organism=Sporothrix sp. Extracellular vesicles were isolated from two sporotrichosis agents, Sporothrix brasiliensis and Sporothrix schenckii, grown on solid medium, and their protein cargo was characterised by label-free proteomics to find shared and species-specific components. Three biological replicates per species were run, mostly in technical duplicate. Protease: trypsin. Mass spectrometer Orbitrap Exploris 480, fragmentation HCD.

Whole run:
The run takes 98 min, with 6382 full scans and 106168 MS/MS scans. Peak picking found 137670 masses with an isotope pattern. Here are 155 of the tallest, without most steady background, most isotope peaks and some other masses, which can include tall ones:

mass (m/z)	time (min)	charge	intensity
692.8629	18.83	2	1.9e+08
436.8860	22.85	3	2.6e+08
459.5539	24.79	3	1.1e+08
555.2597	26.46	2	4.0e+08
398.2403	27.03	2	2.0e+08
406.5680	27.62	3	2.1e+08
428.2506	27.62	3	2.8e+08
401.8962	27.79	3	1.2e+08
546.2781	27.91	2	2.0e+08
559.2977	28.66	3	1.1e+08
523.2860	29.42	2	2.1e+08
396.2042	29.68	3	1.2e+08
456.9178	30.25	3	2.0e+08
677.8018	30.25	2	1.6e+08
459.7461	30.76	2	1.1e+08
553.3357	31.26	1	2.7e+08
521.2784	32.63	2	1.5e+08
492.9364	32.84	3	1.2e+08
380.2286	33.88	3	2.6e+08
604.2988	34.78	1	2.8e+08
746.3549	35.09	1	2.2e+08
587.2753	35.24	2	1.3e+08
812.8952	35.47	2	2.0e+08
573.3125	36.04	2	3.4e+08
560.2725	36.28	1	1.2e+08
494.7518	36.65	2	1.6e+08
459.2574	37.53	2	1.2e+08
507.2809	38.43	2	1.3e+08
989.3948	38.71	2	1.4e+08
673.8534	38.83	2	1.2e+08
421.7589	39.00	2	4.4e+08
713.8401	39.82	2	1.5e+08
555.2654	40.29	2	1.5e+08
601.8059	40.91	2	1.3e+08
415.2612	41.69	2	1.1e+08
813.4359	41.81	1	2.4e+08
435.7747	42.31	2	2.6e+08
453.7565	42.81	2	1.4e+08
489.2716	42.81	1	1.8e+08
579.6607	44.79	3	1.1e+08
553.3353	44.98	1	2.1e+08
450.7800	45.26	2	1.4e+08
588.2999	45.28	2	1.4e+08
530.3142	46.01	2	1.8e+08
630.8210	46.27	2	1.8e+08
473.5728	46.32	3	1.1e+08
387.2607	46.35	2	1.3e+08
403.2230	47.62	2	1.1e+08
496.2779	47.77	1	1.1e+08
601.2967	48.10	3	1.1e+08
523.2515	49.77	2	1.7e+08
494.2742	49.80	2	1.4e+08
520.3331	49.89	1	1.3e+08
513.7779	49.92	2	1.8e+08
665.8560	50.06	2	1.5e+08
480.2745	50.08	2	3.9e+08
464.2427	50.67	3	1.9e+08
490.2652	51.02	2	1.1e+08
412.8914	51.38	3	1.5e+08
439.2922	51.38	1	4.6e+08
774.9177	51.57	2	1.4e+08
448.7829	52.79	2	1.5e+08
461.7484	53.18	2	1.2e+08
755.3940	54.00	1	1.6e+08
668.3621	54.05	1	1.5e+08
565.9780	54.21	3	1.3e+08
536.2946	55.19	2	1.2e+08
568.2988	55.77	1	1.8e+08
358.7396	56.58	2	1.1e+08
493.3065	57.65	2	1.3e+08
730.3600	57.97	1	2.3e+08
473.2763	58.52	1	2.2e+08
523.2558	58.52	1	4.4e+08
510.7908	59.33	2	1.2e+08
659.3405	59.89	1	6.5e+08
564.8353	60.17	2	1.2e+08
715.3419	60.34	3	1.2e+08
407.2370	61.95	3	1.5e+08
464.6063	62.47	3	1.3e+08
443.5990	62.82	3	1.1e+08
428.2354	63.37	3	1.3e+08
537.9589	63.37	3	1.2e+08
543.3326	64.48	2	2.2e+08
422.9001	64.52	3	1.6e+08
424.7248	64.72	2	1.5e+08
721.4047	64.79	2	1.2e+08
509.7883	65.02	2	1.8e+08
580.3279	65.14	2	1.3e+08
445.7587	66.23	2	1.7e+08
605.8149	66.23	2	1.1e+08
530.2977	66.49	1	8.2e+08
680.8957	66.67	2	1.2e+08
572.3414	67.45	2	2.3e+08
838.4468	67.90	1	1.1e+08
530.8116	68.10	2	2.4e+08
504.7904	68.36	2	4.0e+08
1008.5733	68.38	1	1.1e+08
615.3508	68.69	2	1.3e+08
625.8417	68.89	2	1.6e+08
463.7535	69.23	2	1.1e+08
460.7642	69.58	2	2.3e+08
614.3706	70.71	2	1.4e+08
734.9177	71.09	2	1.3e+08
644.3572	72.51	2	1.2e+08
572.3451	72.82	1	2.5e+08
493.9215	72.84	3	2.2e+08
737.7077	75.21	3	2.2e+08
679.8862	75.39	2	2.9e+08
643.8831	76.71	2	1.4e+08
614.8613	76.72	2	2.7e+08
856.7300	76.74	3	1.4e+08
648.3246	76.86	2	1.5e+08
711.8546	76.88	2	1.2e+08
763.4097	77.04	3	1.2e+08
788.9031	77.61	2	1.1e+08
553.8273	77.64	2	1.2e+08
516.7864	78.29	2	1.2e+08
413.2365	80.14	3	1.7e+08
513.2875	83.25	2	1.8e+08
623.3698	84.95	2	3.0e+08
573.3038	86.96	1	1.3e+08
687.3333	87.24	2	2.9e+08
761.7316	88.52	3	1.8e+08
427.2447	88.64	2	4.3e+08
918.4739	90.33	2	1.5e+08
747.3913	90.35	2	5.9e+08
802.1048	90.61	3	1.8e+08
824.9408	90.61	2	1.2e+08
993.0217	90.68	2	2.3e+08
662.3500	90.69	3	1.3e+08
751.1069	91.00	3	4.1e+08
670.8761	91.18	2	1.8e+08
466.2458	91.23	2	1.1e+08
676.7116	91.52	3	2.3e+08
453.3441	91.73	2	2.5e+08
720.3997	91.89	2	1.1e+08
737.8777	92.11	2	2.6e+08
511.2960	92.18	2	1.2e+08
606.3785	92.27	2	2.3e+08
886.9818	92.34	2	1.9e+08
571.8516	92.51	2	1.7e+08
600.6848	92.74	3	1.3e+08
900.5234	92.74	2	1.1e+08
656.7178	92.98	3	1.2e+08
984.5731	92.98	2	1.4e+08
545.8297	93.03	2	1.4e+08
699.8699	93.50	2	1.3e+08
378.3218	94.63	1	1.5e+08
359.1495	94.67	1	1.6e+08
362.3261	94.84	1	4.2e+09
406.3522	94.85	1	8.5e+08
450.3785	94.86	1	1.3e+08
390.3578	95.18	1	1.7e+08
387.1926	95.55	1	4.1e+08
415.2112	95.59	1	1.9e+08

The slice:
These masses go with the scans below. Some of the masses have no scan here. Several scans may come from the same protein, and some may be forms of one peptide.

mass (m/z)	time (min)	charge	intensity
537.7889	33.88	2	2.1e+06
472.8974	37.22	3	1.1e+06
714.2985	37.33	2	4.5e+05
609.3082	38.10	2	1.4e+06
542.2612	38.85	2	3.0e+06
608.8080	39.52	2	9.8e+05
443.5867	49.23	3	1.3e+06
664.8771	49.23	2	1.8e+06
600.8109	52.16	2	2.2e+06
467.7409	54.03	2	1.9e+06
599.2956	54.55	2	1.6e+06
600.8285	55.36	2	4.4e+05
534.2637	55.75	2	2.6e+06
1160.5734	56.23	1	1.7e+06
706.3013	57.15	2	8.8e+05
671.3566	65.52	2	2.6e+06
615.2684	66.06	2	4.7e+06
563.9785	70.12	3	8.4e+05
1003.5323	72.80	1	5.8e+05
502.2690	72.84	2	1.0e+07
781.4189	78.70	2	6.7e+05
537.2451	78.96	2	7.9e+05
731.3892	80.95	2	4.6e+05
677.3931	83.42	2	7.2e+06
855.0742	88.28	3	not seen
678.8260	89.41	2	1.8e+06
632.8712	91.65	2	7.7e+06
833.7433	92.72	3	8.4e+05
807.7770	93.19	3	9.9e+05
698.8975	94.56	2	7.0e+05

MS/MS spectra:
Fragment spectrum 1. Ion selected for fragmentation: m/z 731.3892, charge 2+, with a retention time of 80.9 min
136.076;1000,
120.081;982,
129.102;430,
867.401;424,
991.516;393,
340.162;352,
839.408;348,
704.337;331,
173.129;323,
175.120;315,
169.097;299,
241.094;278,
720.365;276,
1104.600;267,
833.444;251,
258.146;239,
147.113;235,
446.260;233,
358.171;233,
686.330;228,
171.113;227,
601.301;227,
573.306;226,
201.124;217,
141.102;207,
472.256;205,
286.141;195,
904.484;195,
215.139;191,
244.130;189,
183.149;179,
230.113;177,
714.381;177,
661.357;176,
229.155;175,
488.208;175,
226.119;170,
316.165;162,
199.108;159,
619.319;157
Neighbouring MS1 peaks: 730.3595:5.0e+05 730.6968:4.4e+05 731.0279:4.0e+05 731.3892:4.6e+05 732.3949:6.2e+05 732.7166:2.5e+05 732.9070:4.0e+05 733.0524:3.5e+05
Interpretation: (carb)-QSVLSAITSTQQR [probable]
Protein: Translation termination factor eRF1 (ERF1, A0ABP0B0Y1, Sporothrix eucalyptigena)
Explained peaks:
991.516 y9
340.162 b3-H2O
175.120 y1
241.094 b2-H2O
720.365 y6
1104.600 y10
833.444 y7
358.171 b3
601.301 y5-H2O
904.484 y8
619.319 y5

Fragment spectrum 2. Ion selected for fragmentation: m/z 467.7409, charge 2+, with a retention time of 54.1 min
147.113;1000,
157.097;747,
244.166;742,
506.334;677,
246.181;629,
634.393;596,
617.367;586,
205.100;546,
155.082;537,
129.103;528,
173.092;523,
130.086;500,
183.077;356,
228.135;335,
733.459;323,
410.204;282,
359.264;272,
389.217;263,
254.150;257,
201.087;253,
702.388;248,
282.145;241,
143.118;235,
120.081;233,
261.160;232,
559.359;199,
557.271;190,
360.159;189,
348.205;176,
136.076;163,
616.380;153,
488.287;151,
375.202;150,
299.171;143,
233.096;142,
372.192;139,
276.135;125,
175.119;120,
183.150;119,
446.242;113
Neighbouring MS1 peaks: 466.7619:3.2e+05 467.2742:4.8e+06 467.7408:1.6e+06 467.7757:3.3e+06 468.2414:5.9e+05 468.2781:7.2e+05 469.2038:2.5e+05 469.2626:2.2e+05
Interpretation: TMIDMVPK [probable]
Protein: Vacuolar protein sorting-associated protein 1 (VPS1, A0ABP0CWF2, Sporothrix eucalyptigena)
Explained peaks:
147.113 y1
244.166 y2
205.100 a2
129.103 y1-H2O
130.086 y1-NH3
702.388 y6
360.159 internal MID
233.096 b2
Likely also present: EAVQFLVK [z=2] - b2 201.087, y2 246.181, y3 359.264, y4 506.334, y5 634.393, y6 733.459

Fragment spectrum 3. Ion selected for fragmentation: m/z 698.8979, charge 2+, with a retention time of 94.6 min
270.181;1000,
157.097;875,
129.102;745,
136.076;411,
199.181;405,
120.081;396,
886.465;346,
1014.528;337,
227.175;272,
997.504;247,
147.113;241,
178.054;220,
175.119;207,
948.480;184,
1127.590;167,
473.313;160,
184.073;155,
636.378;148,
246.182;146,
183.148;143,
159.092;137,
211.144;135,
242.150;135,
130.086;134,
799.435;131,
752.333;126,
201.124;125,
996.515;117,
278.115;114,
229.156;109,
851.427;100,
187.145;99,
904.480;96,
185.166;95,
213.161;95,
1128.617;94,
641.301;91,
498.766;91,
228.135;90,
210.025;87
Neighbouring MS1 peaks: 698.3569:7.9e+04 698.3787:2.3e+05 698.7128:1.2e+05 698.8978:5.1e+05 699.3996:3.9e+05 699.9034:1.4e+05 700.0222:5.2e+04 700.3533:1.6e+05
Interpretation: (carb)-LLIQSYYNIVK [probable]
Protein: Vacuolar protein sorting-associated protein 1 (VPS1, A0ABP0CWF2, Sporothrix eucalyptigena)
Explained peaks:
270.181 b2
157.097 b1
129.102 a1
136.076 imm. Y
199.181 internal LI-CO
886.465 y7
1014.528 y8
227.175 internal LI
997.504 y8-NH3
147.113 y1
473.313 y4
636.378 y5
246.182 y2
242.150 internal IQ
130.086 y1-NH3
799.435 y6
996.515 y8-H2O
278.115 internal YN
229.156 y2-NH3
185.166 internal IV-CO
213.161 internal IV
498.766 y8-H2O(2+)
228.135 internal NI

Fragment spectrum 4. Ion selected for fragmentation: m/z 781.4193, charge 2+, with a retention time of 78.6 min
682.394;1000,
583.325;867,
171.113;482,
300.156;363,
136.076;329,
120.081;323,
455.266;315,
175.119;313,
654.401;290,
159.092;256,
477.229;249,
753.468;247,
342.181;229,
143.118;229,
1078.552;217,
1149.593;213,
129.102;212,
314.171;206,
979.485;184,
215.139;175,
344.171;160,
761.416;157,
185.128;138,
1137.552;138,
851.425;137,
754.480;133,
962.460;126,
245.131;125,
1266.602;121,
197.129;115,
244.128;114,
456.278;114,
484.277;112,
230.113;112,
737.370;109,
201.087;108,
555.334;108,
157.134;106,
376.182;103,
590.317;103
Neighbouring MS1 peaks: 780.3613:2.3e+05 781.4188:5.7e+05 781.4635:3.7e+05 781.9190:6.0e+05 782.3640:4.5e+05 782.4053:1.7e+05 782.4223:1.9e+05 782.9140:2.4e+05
Interpretation: VAELAVQNFITNDK [secure]
Protein: Translation termination factor eRF1 (ERF1, A0ABP0B0Y1, Sporothrix eucalyptigena)
Explained peaks:
171.113 b2
300.156 b3
120.081 imm. F
477.229 y4
143.118 a2
1078.552 y9
1149.593 y10
129.102 y1-H2O
314.171 internal AEL
979.485 y8
851.425 y7
962.460 y8-NH3
244.128 y2-H2O
456.278 a5
484.277 b5
376.182 y3
590.317 y5

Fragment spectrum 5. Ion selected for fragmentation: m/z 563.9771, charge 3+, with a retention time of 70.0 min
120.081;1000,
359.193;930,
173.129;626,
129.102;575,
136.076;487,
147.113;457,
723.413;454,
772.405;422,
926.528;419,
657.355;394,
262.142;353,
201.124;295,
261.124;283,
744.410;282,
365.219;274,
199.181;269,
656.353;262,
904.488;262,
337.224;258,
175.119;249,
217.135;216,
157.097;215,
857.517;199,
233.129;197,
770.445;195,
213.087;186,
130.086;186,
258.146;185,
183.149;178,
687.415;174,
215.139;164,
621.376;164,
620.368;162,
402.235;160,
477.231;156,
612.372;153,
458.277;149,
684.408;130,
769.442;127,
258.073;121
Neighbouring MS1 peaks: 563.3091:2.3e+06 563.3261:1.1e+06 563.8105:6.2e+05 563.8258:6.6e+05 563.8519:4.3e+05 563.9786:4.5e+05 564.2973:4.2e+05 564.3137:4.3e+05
Interpretation: KVAELAVQNFITNDK [probable]
Protein: Translation termination factor eRF1 (ERF1, A0ABP0B0Y1, Sporothrix eucalyptigena)
Explained peaks:
120.081 imm. F
129.102 y1-H2O
147.113 y1
772.405 b14(2+)
262.142 y2
130.086 y1-NH3
477.231 y4
612.372 b6

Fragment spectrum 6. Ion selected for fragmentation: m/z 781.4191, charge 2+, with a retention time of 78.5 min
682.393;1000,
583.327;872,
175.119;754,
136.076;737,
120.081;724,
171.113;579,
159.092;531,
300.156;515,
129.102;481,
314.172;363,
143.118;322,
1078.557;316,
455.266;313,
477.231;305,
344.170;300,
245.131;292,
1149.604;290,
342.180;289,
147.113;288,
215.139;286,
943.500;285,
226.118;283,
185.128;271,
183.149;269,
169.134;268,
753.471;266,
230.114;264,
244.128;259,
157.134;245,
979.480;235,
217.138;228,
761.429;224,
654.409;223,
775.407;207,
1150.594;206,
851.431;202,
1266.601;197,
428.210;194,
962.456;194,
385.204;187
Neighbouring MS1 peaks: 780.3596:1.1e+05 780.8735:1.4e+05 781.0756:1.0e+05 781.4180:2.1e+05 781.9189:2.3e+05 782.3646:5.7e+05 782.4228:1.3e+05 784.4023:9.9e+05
The same precursor as scan 4 and at about the same time. The peaks in common include scan 4's b2, b3, y4, y7, y8, y9 and y10.
Interpretation: VAELAVQNFITNDK [secure]
Protein: Translation termination factor eRF1 (ERF1, A0ABP0B0Y1, Sporothrix eucalyptigena)
Explained peaks:
120.081 imm. F
171.113 b2
300.156 b3
129.102 y1-H2O
314.172 internal AEL
143.118 a2
1078.557 y9
477.231 y4
1149.604 y10
342.180 internal VQN
147.113 y1
244.128 y2-H2O
979.480 y8
851.431 y7
962.456 y8-NH3

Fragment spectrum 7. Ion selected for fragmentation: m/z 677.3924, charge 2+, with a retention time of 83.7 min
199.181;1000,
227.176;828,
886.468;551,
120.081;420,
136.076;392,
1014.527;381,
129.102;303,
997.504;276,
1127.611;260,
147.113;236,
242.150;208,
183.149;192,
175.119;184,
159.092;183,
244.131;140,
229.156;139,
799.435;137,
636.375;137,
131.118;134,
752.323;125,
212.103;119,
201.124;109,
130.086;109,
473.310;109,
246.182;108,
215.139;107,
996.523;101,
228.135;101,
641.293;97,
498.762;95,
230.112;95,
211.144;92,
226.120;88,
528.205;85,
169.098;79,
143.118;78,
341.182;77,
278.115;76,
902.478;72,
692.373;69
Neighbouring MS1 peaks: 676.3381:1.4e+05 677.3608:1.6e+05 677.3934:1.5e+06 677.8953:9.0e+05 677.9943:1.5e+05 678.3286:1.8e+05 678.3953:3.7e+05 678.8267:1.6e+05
Compared with scan 3, this peptide measures about 43.01 Da lighter. Recurring here: scan 3's y1, y2, y4, y5, y6, y7 and y8. Moved by the same mass: scan 3's b2 to 227.176.
Interpretation: LLIQSYYNIVK [secure]
Protein: Vacuolar protein sorting-associated protein 1 (VPS1, A0ABP0CWF2, Sporothrix eucalyptigena)
Explained peaks:
199.181 a2
227.176 b2
886.468 y7
136.076 imm. Y
1014.527 y8
129.102 y1-H2O
997.504 y8-NH3
1127.611 y9
147.113 y1
242.150 internal IQ
229.156 y2-NH3
799.435 y6
636.375 y5
130.086 y1-NH3
473.310 y4
246.182 y2
996.523 y8-H2O
228.135 internal NI
498.762 y8-H2O(2+)
278.115 internal YN

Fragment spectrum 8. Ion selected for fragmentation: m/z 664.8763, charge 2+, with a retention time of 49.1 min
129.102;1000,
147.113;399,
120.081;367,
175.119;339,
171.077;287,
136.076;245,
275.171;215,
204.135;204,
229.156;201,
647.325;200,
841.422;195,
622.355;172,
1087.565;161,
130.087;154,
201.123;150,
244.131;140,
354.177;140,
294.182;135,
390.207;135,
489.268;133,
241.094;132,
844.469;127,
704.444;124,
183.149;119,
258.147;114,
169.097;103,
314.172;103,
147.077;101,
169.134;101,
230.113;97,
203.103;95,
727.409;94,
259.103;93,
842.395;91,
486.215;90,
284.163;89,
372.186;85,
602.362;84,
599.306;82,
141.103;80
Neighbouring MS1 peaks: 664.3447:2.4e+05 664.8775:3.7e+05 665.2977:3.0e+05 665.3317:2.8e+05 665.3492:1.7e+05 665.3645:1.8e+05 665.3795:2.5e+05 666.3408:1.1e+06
Interpretation: KLDEQIIVDAGK [secure]
Protein: Phosphatase dcr2 (DCR2, A0ABP0BR31, Sporothrix eucalyptigena)
Explained peaks:
129.102 y1-H2O
147.113 y1
275.171 y3
204.135 y2
1087.565 y10
130.087 y1-NH3
489.268 y5
258.147 y3-NH3
372.186 y4-H2O

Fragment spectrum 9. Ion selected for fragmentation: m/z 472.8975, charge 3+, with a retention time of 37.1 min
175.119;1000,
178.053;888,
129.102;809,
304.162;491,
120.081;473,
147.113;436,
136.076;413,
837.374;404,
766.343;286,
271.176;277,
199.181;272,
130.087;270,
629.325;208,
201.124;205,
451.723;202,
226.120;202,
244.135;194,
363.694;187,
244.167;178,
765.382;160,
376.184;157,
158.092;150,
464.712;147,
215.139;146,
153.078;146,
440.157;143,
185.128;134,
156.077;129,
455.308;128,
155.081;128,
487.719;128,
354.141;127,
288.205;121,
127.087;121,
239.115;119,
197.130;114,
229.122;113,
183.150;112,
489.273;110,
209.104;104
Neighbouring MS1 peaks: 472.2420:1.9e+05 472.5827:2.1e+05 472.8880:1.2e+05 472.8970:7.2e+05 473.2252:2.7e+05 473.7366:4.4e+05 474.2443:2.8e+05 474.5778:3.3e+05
Interpretation: LLDTHAYSPDER [probable]
Protein: Phosphatase dcr2 (DCR2, A0ABP0BR31, Sporothrix eucalyptigena)
Explained peaks:
175.119 y1
304.162 y2
136.076 imm. Y
837.374 y7
766.343 y6
199.181 a2
158.092 y1-NH3
487.719 y8(2+)
354.141 internal DTH

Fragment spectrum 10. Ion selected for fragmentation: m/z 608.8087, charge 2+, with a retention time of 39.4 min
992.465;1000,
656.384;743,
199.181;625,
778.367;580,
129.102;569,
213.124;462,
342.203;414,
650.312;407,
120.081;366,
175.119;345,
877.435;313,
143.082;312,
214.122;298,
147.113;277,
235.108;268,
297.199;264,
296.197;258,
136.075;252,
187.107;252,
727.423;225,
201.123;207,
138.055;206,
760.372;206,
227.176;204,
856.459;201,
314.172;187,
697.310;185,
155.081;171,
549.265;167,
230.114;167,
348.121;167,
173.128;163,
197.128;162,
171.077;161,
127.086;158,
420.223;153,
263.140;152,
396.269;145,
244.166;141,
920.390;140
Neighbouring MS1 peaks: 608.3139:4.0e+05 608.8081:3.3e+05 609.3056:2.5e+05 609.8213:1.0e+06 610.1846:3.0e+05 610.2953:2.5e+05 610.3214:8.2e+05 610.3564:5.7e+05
Interpretation: AAAM(ox)EAPPAMLK [secure]
Protein: Vacuolar protein sorting-associated protein 1 (VPS1, A0ABP0CWF2, Sporothrix eucalyptigena)
Explained peaks:
656.384 y6
129.102 y1-H2O
143.082 b2
214.122 b3
147.113 y1
727.423 y7
856.459 y8
420.223 y8-NH3(2+)

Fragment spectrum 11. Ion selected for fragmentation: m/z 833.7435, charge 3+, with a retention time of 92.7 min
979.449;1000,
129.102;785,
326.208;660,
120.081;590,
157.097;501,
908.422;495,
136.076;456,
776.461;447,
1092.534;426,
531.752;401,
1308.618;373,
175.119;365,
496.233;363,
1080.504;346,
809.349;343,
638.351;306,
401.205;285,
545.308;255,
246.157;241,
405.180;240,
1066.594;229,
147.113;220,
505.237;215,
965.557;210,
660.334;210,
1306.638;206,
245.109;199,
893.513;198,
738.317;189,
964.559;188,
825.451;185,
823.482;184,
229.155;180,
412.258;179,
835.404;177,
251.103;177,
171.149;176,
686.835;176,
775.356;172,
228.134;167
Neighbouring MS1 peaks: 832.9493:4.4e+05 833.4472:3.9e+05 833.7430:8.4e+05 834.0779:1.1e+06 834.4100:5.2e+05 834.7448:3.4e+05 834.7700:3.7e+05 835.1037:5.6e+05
Interpretation: HVGDTNNAVTAIDVLFGDDAVEAR [secure]
Protein: Phosphatase dcr2 (DCR2, A0ABP0BR31, Sporothrix eucalyptigena)
Explained peaks:
979.449 y9
129.102 internal VG-CO
120.081 imm. F
157.097 internal VG
908.422 b9
1092.534 y10
531.752 b11-H2O(2+)
1308.618 b13
175.119 y1
496.233 b10-H2O(2+)
1080.504 b11
809.349 b8
401.205 internal TAID
545.308 y5
246.157 y2
405.180 b8(2+)
505.237 b10(2+)
660.334 y6
1306.638 y12
738.317 b7
775.356 y7

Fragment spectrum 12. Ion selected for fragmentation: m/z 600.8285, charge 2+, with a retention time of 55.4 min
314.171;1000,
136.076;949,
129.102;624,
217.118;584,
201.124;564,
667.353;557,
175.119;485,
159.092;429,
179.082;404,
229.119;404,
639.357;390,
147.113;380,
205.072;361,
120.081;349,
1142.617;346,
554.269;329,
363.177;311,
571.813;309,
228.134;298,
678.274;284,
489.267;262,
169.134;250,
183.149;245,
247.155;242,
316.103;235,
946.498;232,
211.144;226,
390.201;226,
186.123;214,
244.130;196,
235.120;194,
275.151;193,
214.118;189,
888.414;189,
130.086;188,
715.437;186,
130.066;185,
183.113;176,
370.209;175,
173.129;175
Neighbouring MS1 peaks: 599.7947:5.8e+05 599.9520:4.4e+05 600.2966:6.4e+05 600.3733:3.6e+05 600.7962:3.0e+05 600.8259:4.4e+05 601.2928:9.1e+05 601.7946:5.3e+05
Interpretation: LDEQIIVDAGK [secure]
Protein: Phosphatase dcr2 (DCR2, A0ABP0BR31, Sporothrix eucalyptigena)
Explained peaks:
129.102 y1-H2O
201.124 a2
229.119 b2
147.113 y1
489.267 y5
390.201 y4
186.123 y2-H2O
130.086 y1-NH3
715.437 y7

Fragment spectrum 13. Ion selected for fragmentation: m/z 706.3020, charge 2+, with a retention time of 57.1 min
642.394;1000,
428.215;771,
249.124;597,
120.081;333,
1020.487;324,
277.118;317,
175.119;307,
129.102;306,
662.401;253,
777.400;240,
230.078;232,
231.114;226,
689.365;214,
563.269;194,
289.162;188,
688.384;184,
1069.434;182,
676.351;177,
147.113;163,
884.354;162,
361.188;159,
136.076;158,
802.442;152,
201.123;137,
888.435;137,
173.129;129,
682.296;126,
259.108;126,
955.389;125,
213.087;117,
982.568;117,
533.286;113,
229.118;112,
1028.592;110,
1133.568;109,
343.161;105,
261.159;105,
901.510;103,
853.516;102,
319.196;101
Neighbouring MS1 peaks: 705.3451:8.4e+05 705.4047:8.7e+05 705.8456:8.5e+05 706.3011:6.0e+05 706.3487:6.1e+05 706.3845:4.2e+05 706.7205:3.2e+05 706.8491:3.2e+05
Interpretation: NDLNASDMFDNR [secure]
Protein: Translation termination factor eRF1 (ERF1, A0ABP0B0Y1, Sporothrix eucalyptigena)
Explained peaks:
120.081 imm. F
175.119 y1
230.078 b2
289.162 y2
1069.434 y9
884.354 y7
682.296 y5
955.389 y8
343.161 b3
Likely also present: EFIDQTIDETAK [z=2] - y1 147.113, b2 277.118, y3 319.196, y5 563.269, y6 676.351, y7 777.400, y9 1020.487, y10 1133.568

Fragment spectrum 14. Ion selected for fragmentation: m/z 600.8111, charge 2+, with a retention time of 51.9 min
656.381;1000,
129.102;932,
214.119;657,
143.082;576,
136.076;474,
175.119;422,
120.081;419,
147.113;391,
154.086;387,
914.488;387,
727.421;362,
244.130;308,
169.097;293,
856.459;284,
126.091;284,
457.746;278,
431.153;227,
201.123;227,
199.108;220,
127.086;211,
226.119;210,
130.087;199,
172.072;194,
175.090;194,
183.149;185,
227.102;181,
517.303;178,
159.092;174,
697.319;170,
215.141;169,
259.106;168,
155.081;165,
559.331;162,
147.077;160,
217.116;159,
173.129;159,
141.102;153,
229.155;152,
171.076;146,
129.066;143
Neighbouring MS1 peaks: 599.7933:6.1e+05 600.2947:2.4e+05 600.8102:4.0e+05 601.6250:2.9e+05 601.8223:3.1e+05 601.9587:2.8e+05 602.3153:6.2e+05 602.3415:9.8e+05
Relative to scan 10, this peptide measures about 16.00 Da lighter. Shared peaks include scan 10's b2, b3, y1, y6, y7 and y8.
Interpretation: AAAMEAPPAMLK [secure]
Protein: Vacuolar protein sorting-associated protein 1 (VPS1, A0ABP0CWF2, Sporothrix eucalyptigena)
Explained peaks:
656.381 y6
129.102 y1-H2O
214.119 b3
143.082 b2
147.113 y1
727.421 y7
856.459 y8
130.087 y1-NH3
559.331 y5

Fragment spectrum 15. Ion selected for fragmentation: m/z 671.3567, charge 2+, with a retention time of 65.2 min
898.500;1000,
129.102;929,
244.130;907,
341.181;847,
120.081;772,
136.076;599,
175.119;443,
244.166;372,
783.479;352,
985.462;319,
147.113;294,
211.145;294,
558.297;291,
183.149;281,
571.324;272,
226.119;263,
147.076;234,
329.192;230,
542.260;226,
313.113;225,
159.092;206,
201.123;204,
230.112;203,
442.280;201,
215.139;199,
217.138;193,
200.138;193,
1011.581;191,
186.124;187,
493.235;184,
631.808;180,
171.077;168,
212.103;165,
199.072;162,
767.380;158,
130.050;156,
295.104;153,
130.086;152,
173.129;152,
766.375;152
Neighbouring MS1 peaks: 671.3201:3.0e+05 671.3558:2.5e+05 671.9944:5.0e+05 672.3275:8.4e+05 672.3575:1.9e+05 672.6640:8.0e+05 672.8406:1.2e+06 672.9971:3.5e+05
Interpretation: DTNIDLVEIGPR [secure]
Protein: Ribosome bioproteinsis protein brx1 (BRX1, A0ABP0D0T4, Sporothrix eucalyptigena)
Explained peaks:
898.500 y8
175.119 y1
783.479 y7
571.324 y5
329.192 y3
313.113 b3-H2O
442.280 y4
1011.581 y9
199.072 b2-H2O

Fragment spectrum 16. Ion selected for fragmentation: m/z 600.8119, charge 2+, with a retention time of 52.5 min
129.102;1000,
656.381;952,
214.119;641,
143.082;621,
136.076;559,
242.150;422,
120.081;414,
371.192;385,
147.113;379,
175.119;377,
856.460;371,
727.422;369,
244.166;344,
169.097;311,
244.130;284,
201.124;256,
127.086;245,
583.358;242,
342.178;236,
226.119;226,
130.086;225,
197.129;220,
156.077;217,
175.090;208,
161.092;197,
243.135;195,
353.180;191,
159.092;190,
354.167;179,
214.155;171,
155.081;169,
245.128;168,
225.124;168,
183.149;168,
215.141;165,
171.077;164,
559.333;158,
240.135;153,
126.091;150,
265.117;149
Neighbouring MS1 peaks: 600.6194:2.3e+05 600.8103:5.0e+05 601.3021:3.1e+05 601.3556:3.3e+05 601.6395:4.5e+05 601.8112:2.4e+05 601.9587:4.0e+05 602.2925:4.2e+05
Same precursor as scan 14. Recurring here: that scan's b2, b3, y1, y5, y6, y7 and y8.
Interpretation: AAAMEAPPAMLK [secure]
Protein: Vacuolar protein sorting-associated protein 1 (VPS1, A0ABP0CWF2, Sporothrix eucalyptigena)
Explained peaks:
129.102 y1-H2O
656.381 y6
214.119 b3
143.082 b2
147.113 y1
856.460 y8
727.422 y7
130.086 y1-NH3
559.333 y5

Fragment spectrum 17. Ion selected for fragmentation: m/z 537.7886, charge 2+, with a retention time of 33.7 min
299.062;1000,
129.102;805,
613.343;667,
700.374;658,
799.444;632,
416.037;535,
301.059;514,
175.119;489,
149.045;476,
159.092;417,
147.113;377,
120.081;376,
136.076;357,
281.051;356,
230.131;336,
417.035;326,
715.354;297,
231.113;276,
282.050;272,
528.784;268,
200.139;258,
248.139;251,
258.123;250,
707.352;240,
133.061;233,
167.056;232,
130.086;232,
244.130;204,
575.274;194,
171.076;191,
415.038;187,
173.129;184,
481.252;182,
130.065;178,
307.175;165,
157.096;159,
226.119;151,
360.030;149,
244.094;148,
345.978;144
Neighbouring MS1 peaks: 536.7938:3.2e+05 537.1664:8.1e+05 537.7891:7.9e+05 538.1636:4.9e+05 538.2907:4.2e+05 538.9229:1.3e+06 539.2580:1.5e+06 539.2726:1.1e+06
Interpretation: QFVSPNQVR [secure]
Protein: Ribosome bioproteinsis protein brx1 (BRX1, A0ABP0D0T4, Sporothrix eucalyptigena)
Explained peaks:
613.343 y5
700.374 y6
799.444 y7
175.119 y1
120.081 imm. F
528.784 precursor-H2O(2+)
248.139 a2
258.123 b2-H2O
307.175 y5(2+)

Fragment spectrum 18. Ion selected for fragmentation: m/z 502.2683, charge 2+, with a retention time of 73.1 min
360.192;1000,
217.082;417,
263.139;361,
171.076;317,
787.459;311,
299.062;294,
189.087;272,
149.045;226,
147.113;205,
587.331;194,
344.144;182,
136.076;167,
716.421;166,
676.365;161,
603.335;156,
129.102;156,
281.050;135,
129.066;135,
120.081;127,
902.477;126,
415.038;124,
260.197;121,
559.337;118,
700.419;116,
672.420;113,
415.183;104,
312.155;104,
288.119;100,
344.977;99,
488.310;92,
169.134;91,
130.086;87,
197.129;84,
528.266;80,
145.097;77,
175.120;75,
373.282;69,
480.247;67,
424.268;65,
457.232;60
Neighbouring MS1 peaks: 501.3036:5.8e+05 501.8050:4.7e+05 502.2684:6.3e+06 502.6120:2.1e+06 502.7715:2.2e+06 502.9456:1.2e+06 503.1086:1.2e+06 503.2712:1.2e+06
Interpretation: TDALDDLLK [secure]
Protein: Vacuolar protein sorting-associated protein 1 (VPS1, A0ABP0CWF2, Sporothrix eucalyptigena)
Explained peaks:
217.082 b2
787.459 y7
189.087 a2
147.113 y1
344.144 internal LDD
716.421 y6
603.335 y5
129.102 y1-H2O
902.477 y8
260.197 y2
415.183 internal DALD
288.119 b3
488.310 y4
130.086 y1-NH3
373.282 y3
457.232 internal LDDL

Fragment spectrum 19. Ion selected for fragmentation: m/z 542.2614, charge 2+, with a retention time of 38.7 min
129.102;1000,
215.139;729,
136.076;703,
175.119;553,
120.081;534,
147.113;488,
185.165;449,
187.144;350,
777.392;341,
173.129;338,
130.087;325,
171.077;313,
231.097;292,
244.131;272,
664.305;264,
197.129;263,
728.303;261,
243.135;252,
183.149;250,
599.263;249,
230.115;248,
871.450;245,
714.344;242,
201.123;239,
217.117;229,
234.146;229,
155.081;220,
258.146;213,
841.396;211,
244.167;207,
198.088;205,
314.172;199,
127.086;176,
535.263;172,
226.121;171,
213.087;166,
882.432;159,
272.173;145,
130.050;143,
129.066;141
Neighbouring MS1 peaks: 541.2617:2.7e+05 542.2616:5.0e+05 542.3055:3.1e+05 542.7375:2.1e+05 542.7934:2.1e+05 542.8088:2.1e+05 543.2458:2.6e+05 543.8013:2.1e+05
Interpretation: ELLENM(ox)YR [secure]
Protein: Vacuolar protein sorting-associated protein 1 (VPS1, A0ABP0CWF2, Sporothrix eucalyptigena)
Explained peaks:
215.139 a2
136.076 imm. Y
175.119 y1
777.392 y6-CH4SO
664.305 y5-CH4SO
728.303 y5
243.135 b2
599.263 y4
841.396 y6
535.263 y4-CH4SO

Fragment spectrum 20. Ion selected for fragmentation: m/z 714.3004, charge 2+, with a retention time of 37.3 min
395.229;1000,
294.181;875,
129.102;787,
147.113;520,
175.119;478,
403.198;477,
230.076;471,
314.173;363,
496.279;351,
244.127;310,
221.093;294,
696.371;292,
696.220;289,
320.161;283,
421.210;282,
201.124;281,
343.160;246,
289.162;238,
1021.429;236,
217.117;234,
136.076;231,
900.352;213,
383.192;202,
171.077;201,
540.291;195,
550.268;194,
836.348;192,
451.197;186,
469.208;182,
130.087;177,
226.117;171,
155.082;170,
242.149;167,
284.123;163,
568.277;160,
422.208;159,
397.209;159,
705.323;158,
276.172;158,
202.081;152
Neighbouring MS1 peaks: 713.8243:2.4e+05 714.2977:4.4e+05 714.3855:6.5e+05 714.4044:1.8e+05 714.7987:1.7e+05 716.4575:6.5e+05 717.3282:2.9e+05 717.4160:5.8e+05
Relative to scan 13, this peptide measures about 16.00 Da heavier. Shared peaks include scan 13's b2, b3, y1 and y2. Moved by the same mass: that scan's y7 to 900.352.
Interpretation: NDLNASDM(ox)FDNR [probable]
Protein: Translation termination factor eRF1 (ERF1, A0ABP0B0Y1, Sporothrix eucalyptigena)
Explained peaks:
175.119 y1
230.076 b2
343.160 b3
289.162 y2
1021.429 y9-CH4SO
900.352 y7
836.348 y7-CH4SO
202.081 a2

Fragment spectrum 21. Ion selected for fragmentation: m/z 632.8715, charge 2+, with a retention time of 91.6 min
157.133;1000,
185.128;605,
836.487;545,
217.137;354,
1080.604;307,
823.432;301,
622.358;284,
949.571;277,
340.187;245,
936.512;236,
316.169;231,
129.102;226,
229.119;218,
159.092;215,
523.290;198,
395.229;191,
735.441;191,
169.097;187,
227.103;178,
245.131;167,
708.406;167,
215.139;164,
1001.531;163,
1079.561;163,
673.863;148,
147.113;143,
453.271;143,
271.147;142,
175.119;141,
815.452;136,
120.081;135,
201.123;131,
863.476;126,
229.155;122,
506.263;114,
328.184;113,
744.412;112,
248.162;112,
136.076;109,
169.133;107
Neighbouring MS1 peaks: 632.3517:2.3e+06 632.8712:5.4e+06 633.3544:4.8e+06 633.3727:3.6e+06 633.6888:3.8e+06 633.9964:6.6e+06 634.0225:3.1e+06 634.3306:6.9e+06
Interpretation: AIMLTLVQFTK [secure]
Protein: Vacuolar protein sorting-associated protein 1 (VPS1, A0ABP0CWF2, Sporothrix eucalyptigena)
Explained peaks:
157.133 a2
185.128 b2
836.487 y7
217.137 internal IM-CO
1080.604 y9
622.358 y5
949.571 y8
316.169 b3
129.102 y1-H2O
523.290 y4
395.229 y3
735.441 y6
245.131 internal IM
215.139 internal LT
147.113 y1
120.081 imm. F
506.263 y4-NH3
248.162 y2

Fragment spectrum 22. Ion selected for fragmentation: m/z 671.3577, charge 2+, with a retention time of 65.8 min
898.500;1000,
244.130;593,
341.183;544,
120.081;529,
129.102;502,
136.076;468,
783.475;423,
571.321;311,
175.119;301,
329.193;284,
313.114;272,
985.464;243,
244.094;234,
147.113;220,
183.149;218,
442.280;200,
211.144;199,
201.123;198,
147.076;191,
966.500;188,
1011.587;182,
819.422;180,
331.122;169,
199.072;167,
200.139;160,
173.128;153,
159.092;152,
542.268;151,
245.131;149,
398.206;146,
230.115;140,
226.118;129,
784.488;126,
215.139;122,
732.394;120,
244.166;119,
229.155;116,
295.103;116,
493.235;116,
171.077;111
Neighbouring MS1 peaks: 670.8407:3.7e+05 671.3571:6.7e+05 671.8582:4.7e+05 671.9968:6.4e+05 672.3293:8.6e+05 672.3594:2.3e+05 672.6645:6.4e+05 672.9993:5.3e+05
Same precursor as scan 15. Shared peaks include that scan's y1, y3, y4, y5, y7, y8 and y9.
Interpretation: DTNIDLVEIGPR [secure]
Protein: Ribosome bioproteinsis protein brx1 (BRX1, A0ABP0D0T4, Sporothrix eucalyptigena)
Explained peaks:
898.500 y8
783.475 y7
571.321 y5
175.119 y1
329.193 y3
313.114 b3-H2O
442.280 y4
1011.587 y9
331.122 b3
199.072 b2-H2O

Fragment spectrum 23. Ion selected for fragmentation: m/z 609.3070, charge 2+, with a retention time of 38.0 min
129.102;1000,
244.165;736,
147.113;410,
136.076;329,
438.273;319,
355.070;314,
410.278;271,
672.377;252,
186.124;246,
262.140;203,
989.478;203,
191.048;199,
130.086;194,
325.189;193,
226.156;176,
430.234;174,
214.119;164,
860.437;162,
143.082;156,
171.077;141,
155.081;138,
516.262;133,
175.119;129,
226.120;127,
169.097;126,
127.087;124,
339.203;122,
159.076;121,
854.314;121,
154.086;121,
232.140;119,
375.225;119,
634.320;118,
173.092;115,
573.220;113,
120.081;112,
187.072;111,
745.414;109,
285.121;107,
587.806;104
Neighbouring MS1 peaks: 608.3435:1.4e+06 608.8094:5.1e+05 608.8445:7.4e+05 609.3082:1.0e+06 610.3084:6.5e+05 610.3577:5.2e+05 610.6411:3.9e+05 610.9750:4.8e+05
Interpretation: AAAMEAPPAM(ox)LK with an M+1 precursor [uncertain]
Protein: Vacuolar protein sorting-associated protein 1 (VPS1, A0ABP0CWF2, Sporothrix eucalyptigena), if the peptide is right
Explained peaks:
129.102 y1-H2O
147.113 y1
672.377 y6
186.124 a3
130.086 y1-NH3
214.119 b3
143.082 b2

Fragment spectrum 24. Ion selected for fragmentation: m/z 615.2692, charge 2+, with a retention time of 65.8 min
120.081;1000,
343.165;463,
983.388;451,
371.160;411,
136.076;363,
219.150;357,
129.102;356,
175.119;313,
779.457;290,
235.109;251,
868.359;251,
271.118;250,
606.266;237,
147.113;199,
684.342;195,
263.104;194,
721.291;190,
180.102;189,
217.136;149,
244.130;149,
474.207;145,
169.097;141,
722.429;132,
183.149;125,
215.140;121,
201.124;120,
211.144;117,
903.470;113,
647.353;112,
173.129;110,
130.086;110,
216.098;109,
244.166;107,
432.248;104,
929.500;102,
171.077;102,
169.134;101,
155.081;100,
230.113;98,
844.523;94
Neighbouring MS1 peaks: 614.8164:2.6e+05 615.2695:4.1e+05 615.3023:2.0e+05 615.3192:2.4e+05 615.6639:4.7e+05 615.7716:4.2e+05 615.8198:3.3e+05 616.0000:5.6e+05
Interpretation: VFDFDMNEGR [secure]
Protein: Phosphatase dcr2 (DCR2, A0ABP0BR31, Sporothrix eucalyptigena)
Explained peaks:
120.081 imm. F
983.388 y8
219.150 a2
175.119 y1
868.359 y7
606.266 y5
721.291 y6

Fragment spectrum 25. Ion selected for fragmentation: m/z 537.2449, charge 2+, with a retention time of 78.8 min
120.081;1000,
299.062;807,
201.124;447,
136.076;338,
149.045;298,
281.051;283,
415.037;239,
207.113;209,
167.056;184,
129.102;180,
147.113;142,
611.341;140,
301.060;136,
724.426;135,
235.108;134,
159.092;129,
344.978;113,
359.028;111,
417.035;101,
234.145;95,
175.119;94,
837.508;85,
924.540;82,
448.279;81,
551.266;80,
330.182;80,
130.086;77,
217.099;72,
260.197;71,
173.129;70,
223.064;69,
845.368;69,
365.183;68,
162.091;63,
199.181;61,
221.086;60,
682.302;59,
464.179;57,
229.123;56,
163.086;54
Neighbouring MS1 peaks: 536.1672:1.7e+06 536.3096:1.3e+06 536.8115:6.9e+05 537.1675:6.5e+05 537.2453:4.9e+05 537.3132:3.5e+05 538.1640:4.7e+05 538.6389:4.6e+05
Interpretation: DLYMWMSK [secure]
Protein: Ribosome bioproteinsis protein brx1 (BRX1, A0ABP0D0T4, Sporothrix eucalyptigena)
Explained peaks:
201.124 a2
136.076 imm. Y
129.102 y1-H2O
147.113 y1
159.092 imm. W
234.145 y2
551.266 y4
130.086 y1-NH3
845.368 y6
365.183 y3
682.302 y5

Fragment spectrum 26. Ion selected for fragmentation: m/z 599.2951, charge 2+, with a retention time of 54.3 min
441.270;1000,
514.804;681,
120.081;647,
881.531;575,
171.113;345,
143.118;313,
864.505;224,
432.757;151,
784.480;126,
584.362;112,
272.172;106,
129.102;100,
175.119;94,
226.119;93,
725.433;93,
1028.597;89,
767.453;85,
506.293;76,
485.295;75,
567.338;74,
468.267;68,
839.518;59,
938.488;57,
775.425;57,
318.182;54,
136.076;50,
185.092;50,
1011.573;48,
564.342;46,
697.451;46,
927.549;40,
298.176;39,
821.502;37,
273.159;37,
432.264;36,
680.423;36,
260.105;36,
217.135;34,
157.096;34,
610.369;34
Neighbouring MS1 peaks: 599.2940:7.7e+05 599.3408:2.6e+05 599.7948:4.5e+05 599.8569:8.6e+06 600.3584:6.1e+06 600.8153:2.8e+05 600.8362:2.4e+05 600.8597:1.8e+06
Interpretation: VC(cam)YGIEDTLK [uncertain]
Protein: Translation termination factor eRF1 (ERF1, A0ABP0B0Y1, Sporothrix eucalyptigena), if the peptide is right
Explained peaks:
129.102 y1-H2O
938.488 y8
775.425 y7
136.076 imm. Y
260.105 b2

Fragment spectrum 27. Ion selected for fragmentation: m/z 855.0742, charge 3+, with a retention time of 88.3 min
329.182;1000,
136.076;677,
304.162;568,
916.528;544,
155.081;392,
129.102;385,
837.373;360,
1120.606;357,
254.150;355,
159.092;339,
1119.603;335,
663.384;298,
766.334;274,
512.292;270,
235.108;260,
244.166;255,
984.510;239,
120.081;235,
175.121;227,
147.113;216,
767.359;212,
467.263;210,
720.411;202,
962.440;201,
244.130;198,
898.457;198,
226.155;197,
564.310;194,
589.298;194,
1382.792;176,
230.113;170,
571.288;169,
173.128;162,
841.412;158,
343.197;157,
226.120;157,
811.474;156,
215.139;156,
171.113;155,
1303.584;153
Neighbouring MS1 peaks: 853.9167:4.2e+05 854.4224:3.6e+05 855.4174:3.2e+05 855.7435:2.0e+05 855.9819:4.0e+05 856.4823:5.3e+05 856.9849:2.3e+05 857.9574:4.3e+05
Interpretation: unidentified

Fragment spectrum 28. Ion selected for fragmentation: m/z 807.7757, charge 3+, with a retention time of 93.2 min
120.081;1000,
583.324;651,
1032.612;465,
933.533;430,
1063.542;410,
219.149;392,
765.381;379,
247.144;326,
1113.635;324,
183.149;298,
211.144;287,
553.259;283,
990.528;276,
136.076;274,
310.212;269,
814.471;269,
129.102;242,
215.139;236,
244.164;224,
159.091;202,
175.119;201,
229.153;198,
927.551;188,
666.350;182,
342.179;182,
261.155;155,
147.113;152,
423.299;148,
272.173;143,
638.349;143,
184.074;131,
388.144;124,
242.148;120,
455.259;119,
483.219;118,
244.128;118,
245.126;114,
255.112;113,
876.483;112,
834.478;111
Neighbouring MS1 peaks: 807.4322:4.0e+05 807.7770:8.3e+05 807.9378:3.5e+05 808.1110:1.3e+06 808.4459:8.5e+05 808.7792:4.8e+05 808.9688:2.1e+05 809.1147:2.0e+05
Interpretation: FVLTPIVIQEGSFGGPIIYENK [probable]
Protein: Ribosome bioproteinsis protein brx1 (BRX1, A0ABP0D0T4, Sporothrix eucalyptigena)
Explained peaks:
120.081 imm. F
219.149 a2
247.144 b2
553.259 y4
990.528 y9
136.076 imm. Y
310.212 internal PIV
129.102 y1-H2O
666.350 y5
261.155 y2
147.113 y1
423.299 internal PIVI
244.128 y2-NH3
876.483 y7

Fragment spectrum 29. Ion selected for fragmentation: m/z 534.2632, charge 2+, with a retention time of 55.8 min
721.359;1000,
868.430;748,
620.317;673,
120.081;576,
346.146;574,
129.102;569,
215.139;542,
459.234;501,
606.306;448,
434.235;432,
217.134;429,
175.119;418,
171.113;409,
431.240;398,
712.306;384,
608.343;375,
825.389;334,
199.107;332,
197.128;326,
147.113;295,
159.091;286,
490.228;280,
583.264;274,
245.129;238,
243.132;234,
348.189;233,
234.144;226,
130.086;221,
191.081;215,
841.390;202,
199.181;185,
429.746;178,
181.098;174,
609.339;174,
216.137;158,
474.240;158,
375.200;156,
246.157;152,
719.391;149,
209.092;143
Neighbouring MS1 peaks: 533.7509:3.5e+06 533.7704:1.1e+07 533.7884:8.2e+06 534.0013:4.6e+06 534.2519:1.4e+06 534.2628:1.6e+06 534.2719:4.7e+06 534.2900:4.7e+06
Against scan 19, the neutral mass is about 16.00 Da lighter. The peaks in common include scan 19's b2 and y1. Shifted by that mass: scan 19's y4 to 583.264, y5 to 712.306, y6 to 825.389.
Interpretation: ELLENMYR [secure]
Protein: Vacuolar protein sorting-associated protein 1 (VPS1, A0ABP0CWF2, Sporothrix eucalyptigena)
Explained peaks:
215.139 a2
175.119 y1
712.306 y5
825.389 y6
583.264 y4
243.132 b2

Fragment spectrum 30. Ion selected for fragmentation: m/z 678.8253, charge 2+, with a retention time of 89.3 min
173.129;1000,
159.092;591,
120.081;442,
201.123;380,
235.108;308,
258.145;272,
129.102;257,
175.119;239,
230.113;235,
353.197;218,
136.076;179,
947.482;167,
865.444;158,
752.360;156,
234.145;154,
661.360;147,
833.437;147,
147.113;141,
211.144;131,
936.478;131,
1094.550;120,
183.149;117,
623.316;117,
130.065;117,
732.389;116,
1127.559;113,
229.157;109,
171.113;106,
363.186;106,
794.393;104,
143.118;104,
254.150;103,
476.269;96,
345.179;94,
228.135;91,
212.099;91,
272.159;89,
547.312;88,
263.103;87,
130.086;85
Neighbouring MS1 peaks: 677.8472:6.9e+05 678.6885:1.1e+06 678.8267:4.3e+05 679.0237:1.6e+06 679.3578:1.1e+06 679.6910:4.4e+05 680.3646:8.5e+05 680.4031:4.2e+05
Interpretation: DFGTALEFVSDR [secure]
Protein: Translation termination factor eRF1 (ERF1, A0ABP0B0Y1, Sporothrix eucalyptigena)
Explained peaks:
120.081 imm. F
235.108 a2
175.119 y1
230.113 internal GTA
865.444 y7
752.360 y6
936.478 y8
1094.550 y10
623.316 y5
263.103 b2

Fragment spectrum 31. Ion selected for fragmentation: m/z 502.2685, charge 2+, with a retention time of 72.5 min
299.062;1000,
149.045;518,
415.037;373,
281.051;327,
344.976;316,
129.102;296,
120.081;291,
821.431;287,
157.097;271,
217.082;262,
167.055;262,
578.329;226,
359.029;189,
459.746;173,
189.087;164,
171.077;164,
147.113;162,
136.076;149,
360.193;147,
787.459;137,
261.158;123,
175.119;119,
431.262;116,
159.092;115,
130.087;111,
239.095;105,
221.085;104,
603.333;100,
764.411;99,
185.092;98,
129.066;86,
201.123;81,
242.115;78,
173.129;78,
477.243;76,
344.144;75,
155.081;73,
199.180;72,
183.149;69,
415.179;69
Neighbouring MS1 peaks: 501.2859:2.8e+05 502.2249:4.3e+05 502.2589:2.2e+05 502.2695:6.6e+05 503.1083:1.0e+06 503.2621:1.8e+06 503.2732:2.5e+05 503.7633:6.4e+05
Same precursor as scan 18. Recurring here: that scan's b2, y1, y5 and y7.
Interpretation: TDALDDLLK [probable]
Protein: Vacuolar protein sorting-associated protein 1 (VPS1, A0ABP0CWF2, Sporothrix eucalyptigena)
Explained peaks:
129.102 y1-H2O
217.082 b2
189.087 a2
147.113 y1
787.459 y7
130.087 y1-NH3
603.333 y5

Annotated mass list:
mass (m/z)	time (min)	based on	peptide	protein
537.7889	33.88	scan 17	QFVSPNQVR	BRX1
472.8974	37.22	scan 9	LLDTHAYSPDER	DCR2
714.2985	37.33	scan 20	NDLNASDM(ox)FDNR	ERF1
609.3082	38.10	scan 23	AAAMEAPPAM(ox)LK with an M+1 precursor (only a guess)	VPS1, if the peptide is right
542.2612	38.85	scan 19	ELLENM(ox)YR	VPS1
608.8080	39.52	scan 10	AAAM(ox)EAPPAMLK	VPS1
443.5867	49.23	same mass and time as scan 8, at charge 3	KLDEQIIVDAGK	DCR2
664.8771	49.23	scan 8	KLDEQIIVDAGK	DCR2
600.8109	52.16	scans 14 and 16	AAAMEAPPAMLK	VPS1
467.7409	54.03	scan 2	TMIDMVPK	VPS1
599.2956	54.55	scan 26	VC(cam)YGIEDTLK (uncertain)	ERF1, if the peptide is right
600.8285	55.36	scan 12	LDEQIIVDAGK	DCR2
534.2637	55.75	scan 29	ELLENMYR	VPS1
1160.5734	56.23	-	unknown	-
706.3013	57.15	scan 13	NDLNASDMFDNR	ERF1
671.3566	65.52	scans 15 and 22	DTNIDLVEIGPR	BRX1
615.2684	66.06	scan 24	VFDFDMNEGR	DCR2
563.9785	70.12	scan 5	KVAELAVQNFITNDK	ERF1
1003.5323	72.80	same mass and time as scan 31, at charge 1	TDALDDLLK	VPS1
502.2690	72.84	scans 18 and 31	TDALDDLLK	VPS1
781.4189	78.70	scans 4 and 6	VAELAVQNFITNDK	ERF1
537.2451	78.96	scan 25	DLYMWMSK	BRX1
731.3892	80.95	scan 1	(carb)-QSVLSAITSTQQR	ERF1
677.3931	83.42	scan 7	LLIQSYYNIVK	VPS1
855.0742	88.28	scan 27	unknown	-
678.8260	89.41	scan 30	DFGTALEFVSDR	ERF1
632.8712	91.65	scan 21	AIMLTLVQFTK	VPS1
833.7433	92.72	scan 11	HVGDTNNAVTAIDVLFGDDAVEAR	DCR2
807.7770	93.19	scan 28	FVLTPIVIQEGSFGGPIIYENK	BRX1
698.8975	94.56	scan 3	(carb)-LLIQSYYNIVK	VPS1

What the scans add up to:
- Scans 1, 4, 5, 6, 13, 20 and 30: 5 peptides of Translation termination factor eRF1 (ERF1, A0ABP0B0Y1, Sporothrix eucalyptigena). These scans cover residues 70-82, 205-219, 235-246 and 385-396 of its 435 residues. Scan 26 may belong here too.
- Scans 2, 3, 7, 10, 14, 16, 18, 19, 21, 29 and 31: 6 peptides of Vacuolar protein sorting-associated protein 1 (VPS1, A0ABP0CWF2, Sporothrix eucalyptigena). These scans cover residues 588-599, 617-627, 629-647 and 653-669 of its 699 residues. Scan 23 may belong here too.
- Scans 8, 9, 11, 12 and 24: 5 peptides of Phosphatase dcr2 (DCR2, A0ABP0BR31, Sporothrix eucalyptigena). These scans cover residues 147-170, 363-374, 505-514 and 530-541 of its 549 residues.
- Scans 15, 17, 22, 25 and 28: 4 peptides of Ribosome bioproteinsis protein brx1 (BRX1, A0ABP0D0T4, Sporothrix eucalyptigena). These scans cover residues 93-100 and 216-258 of its 308 residues.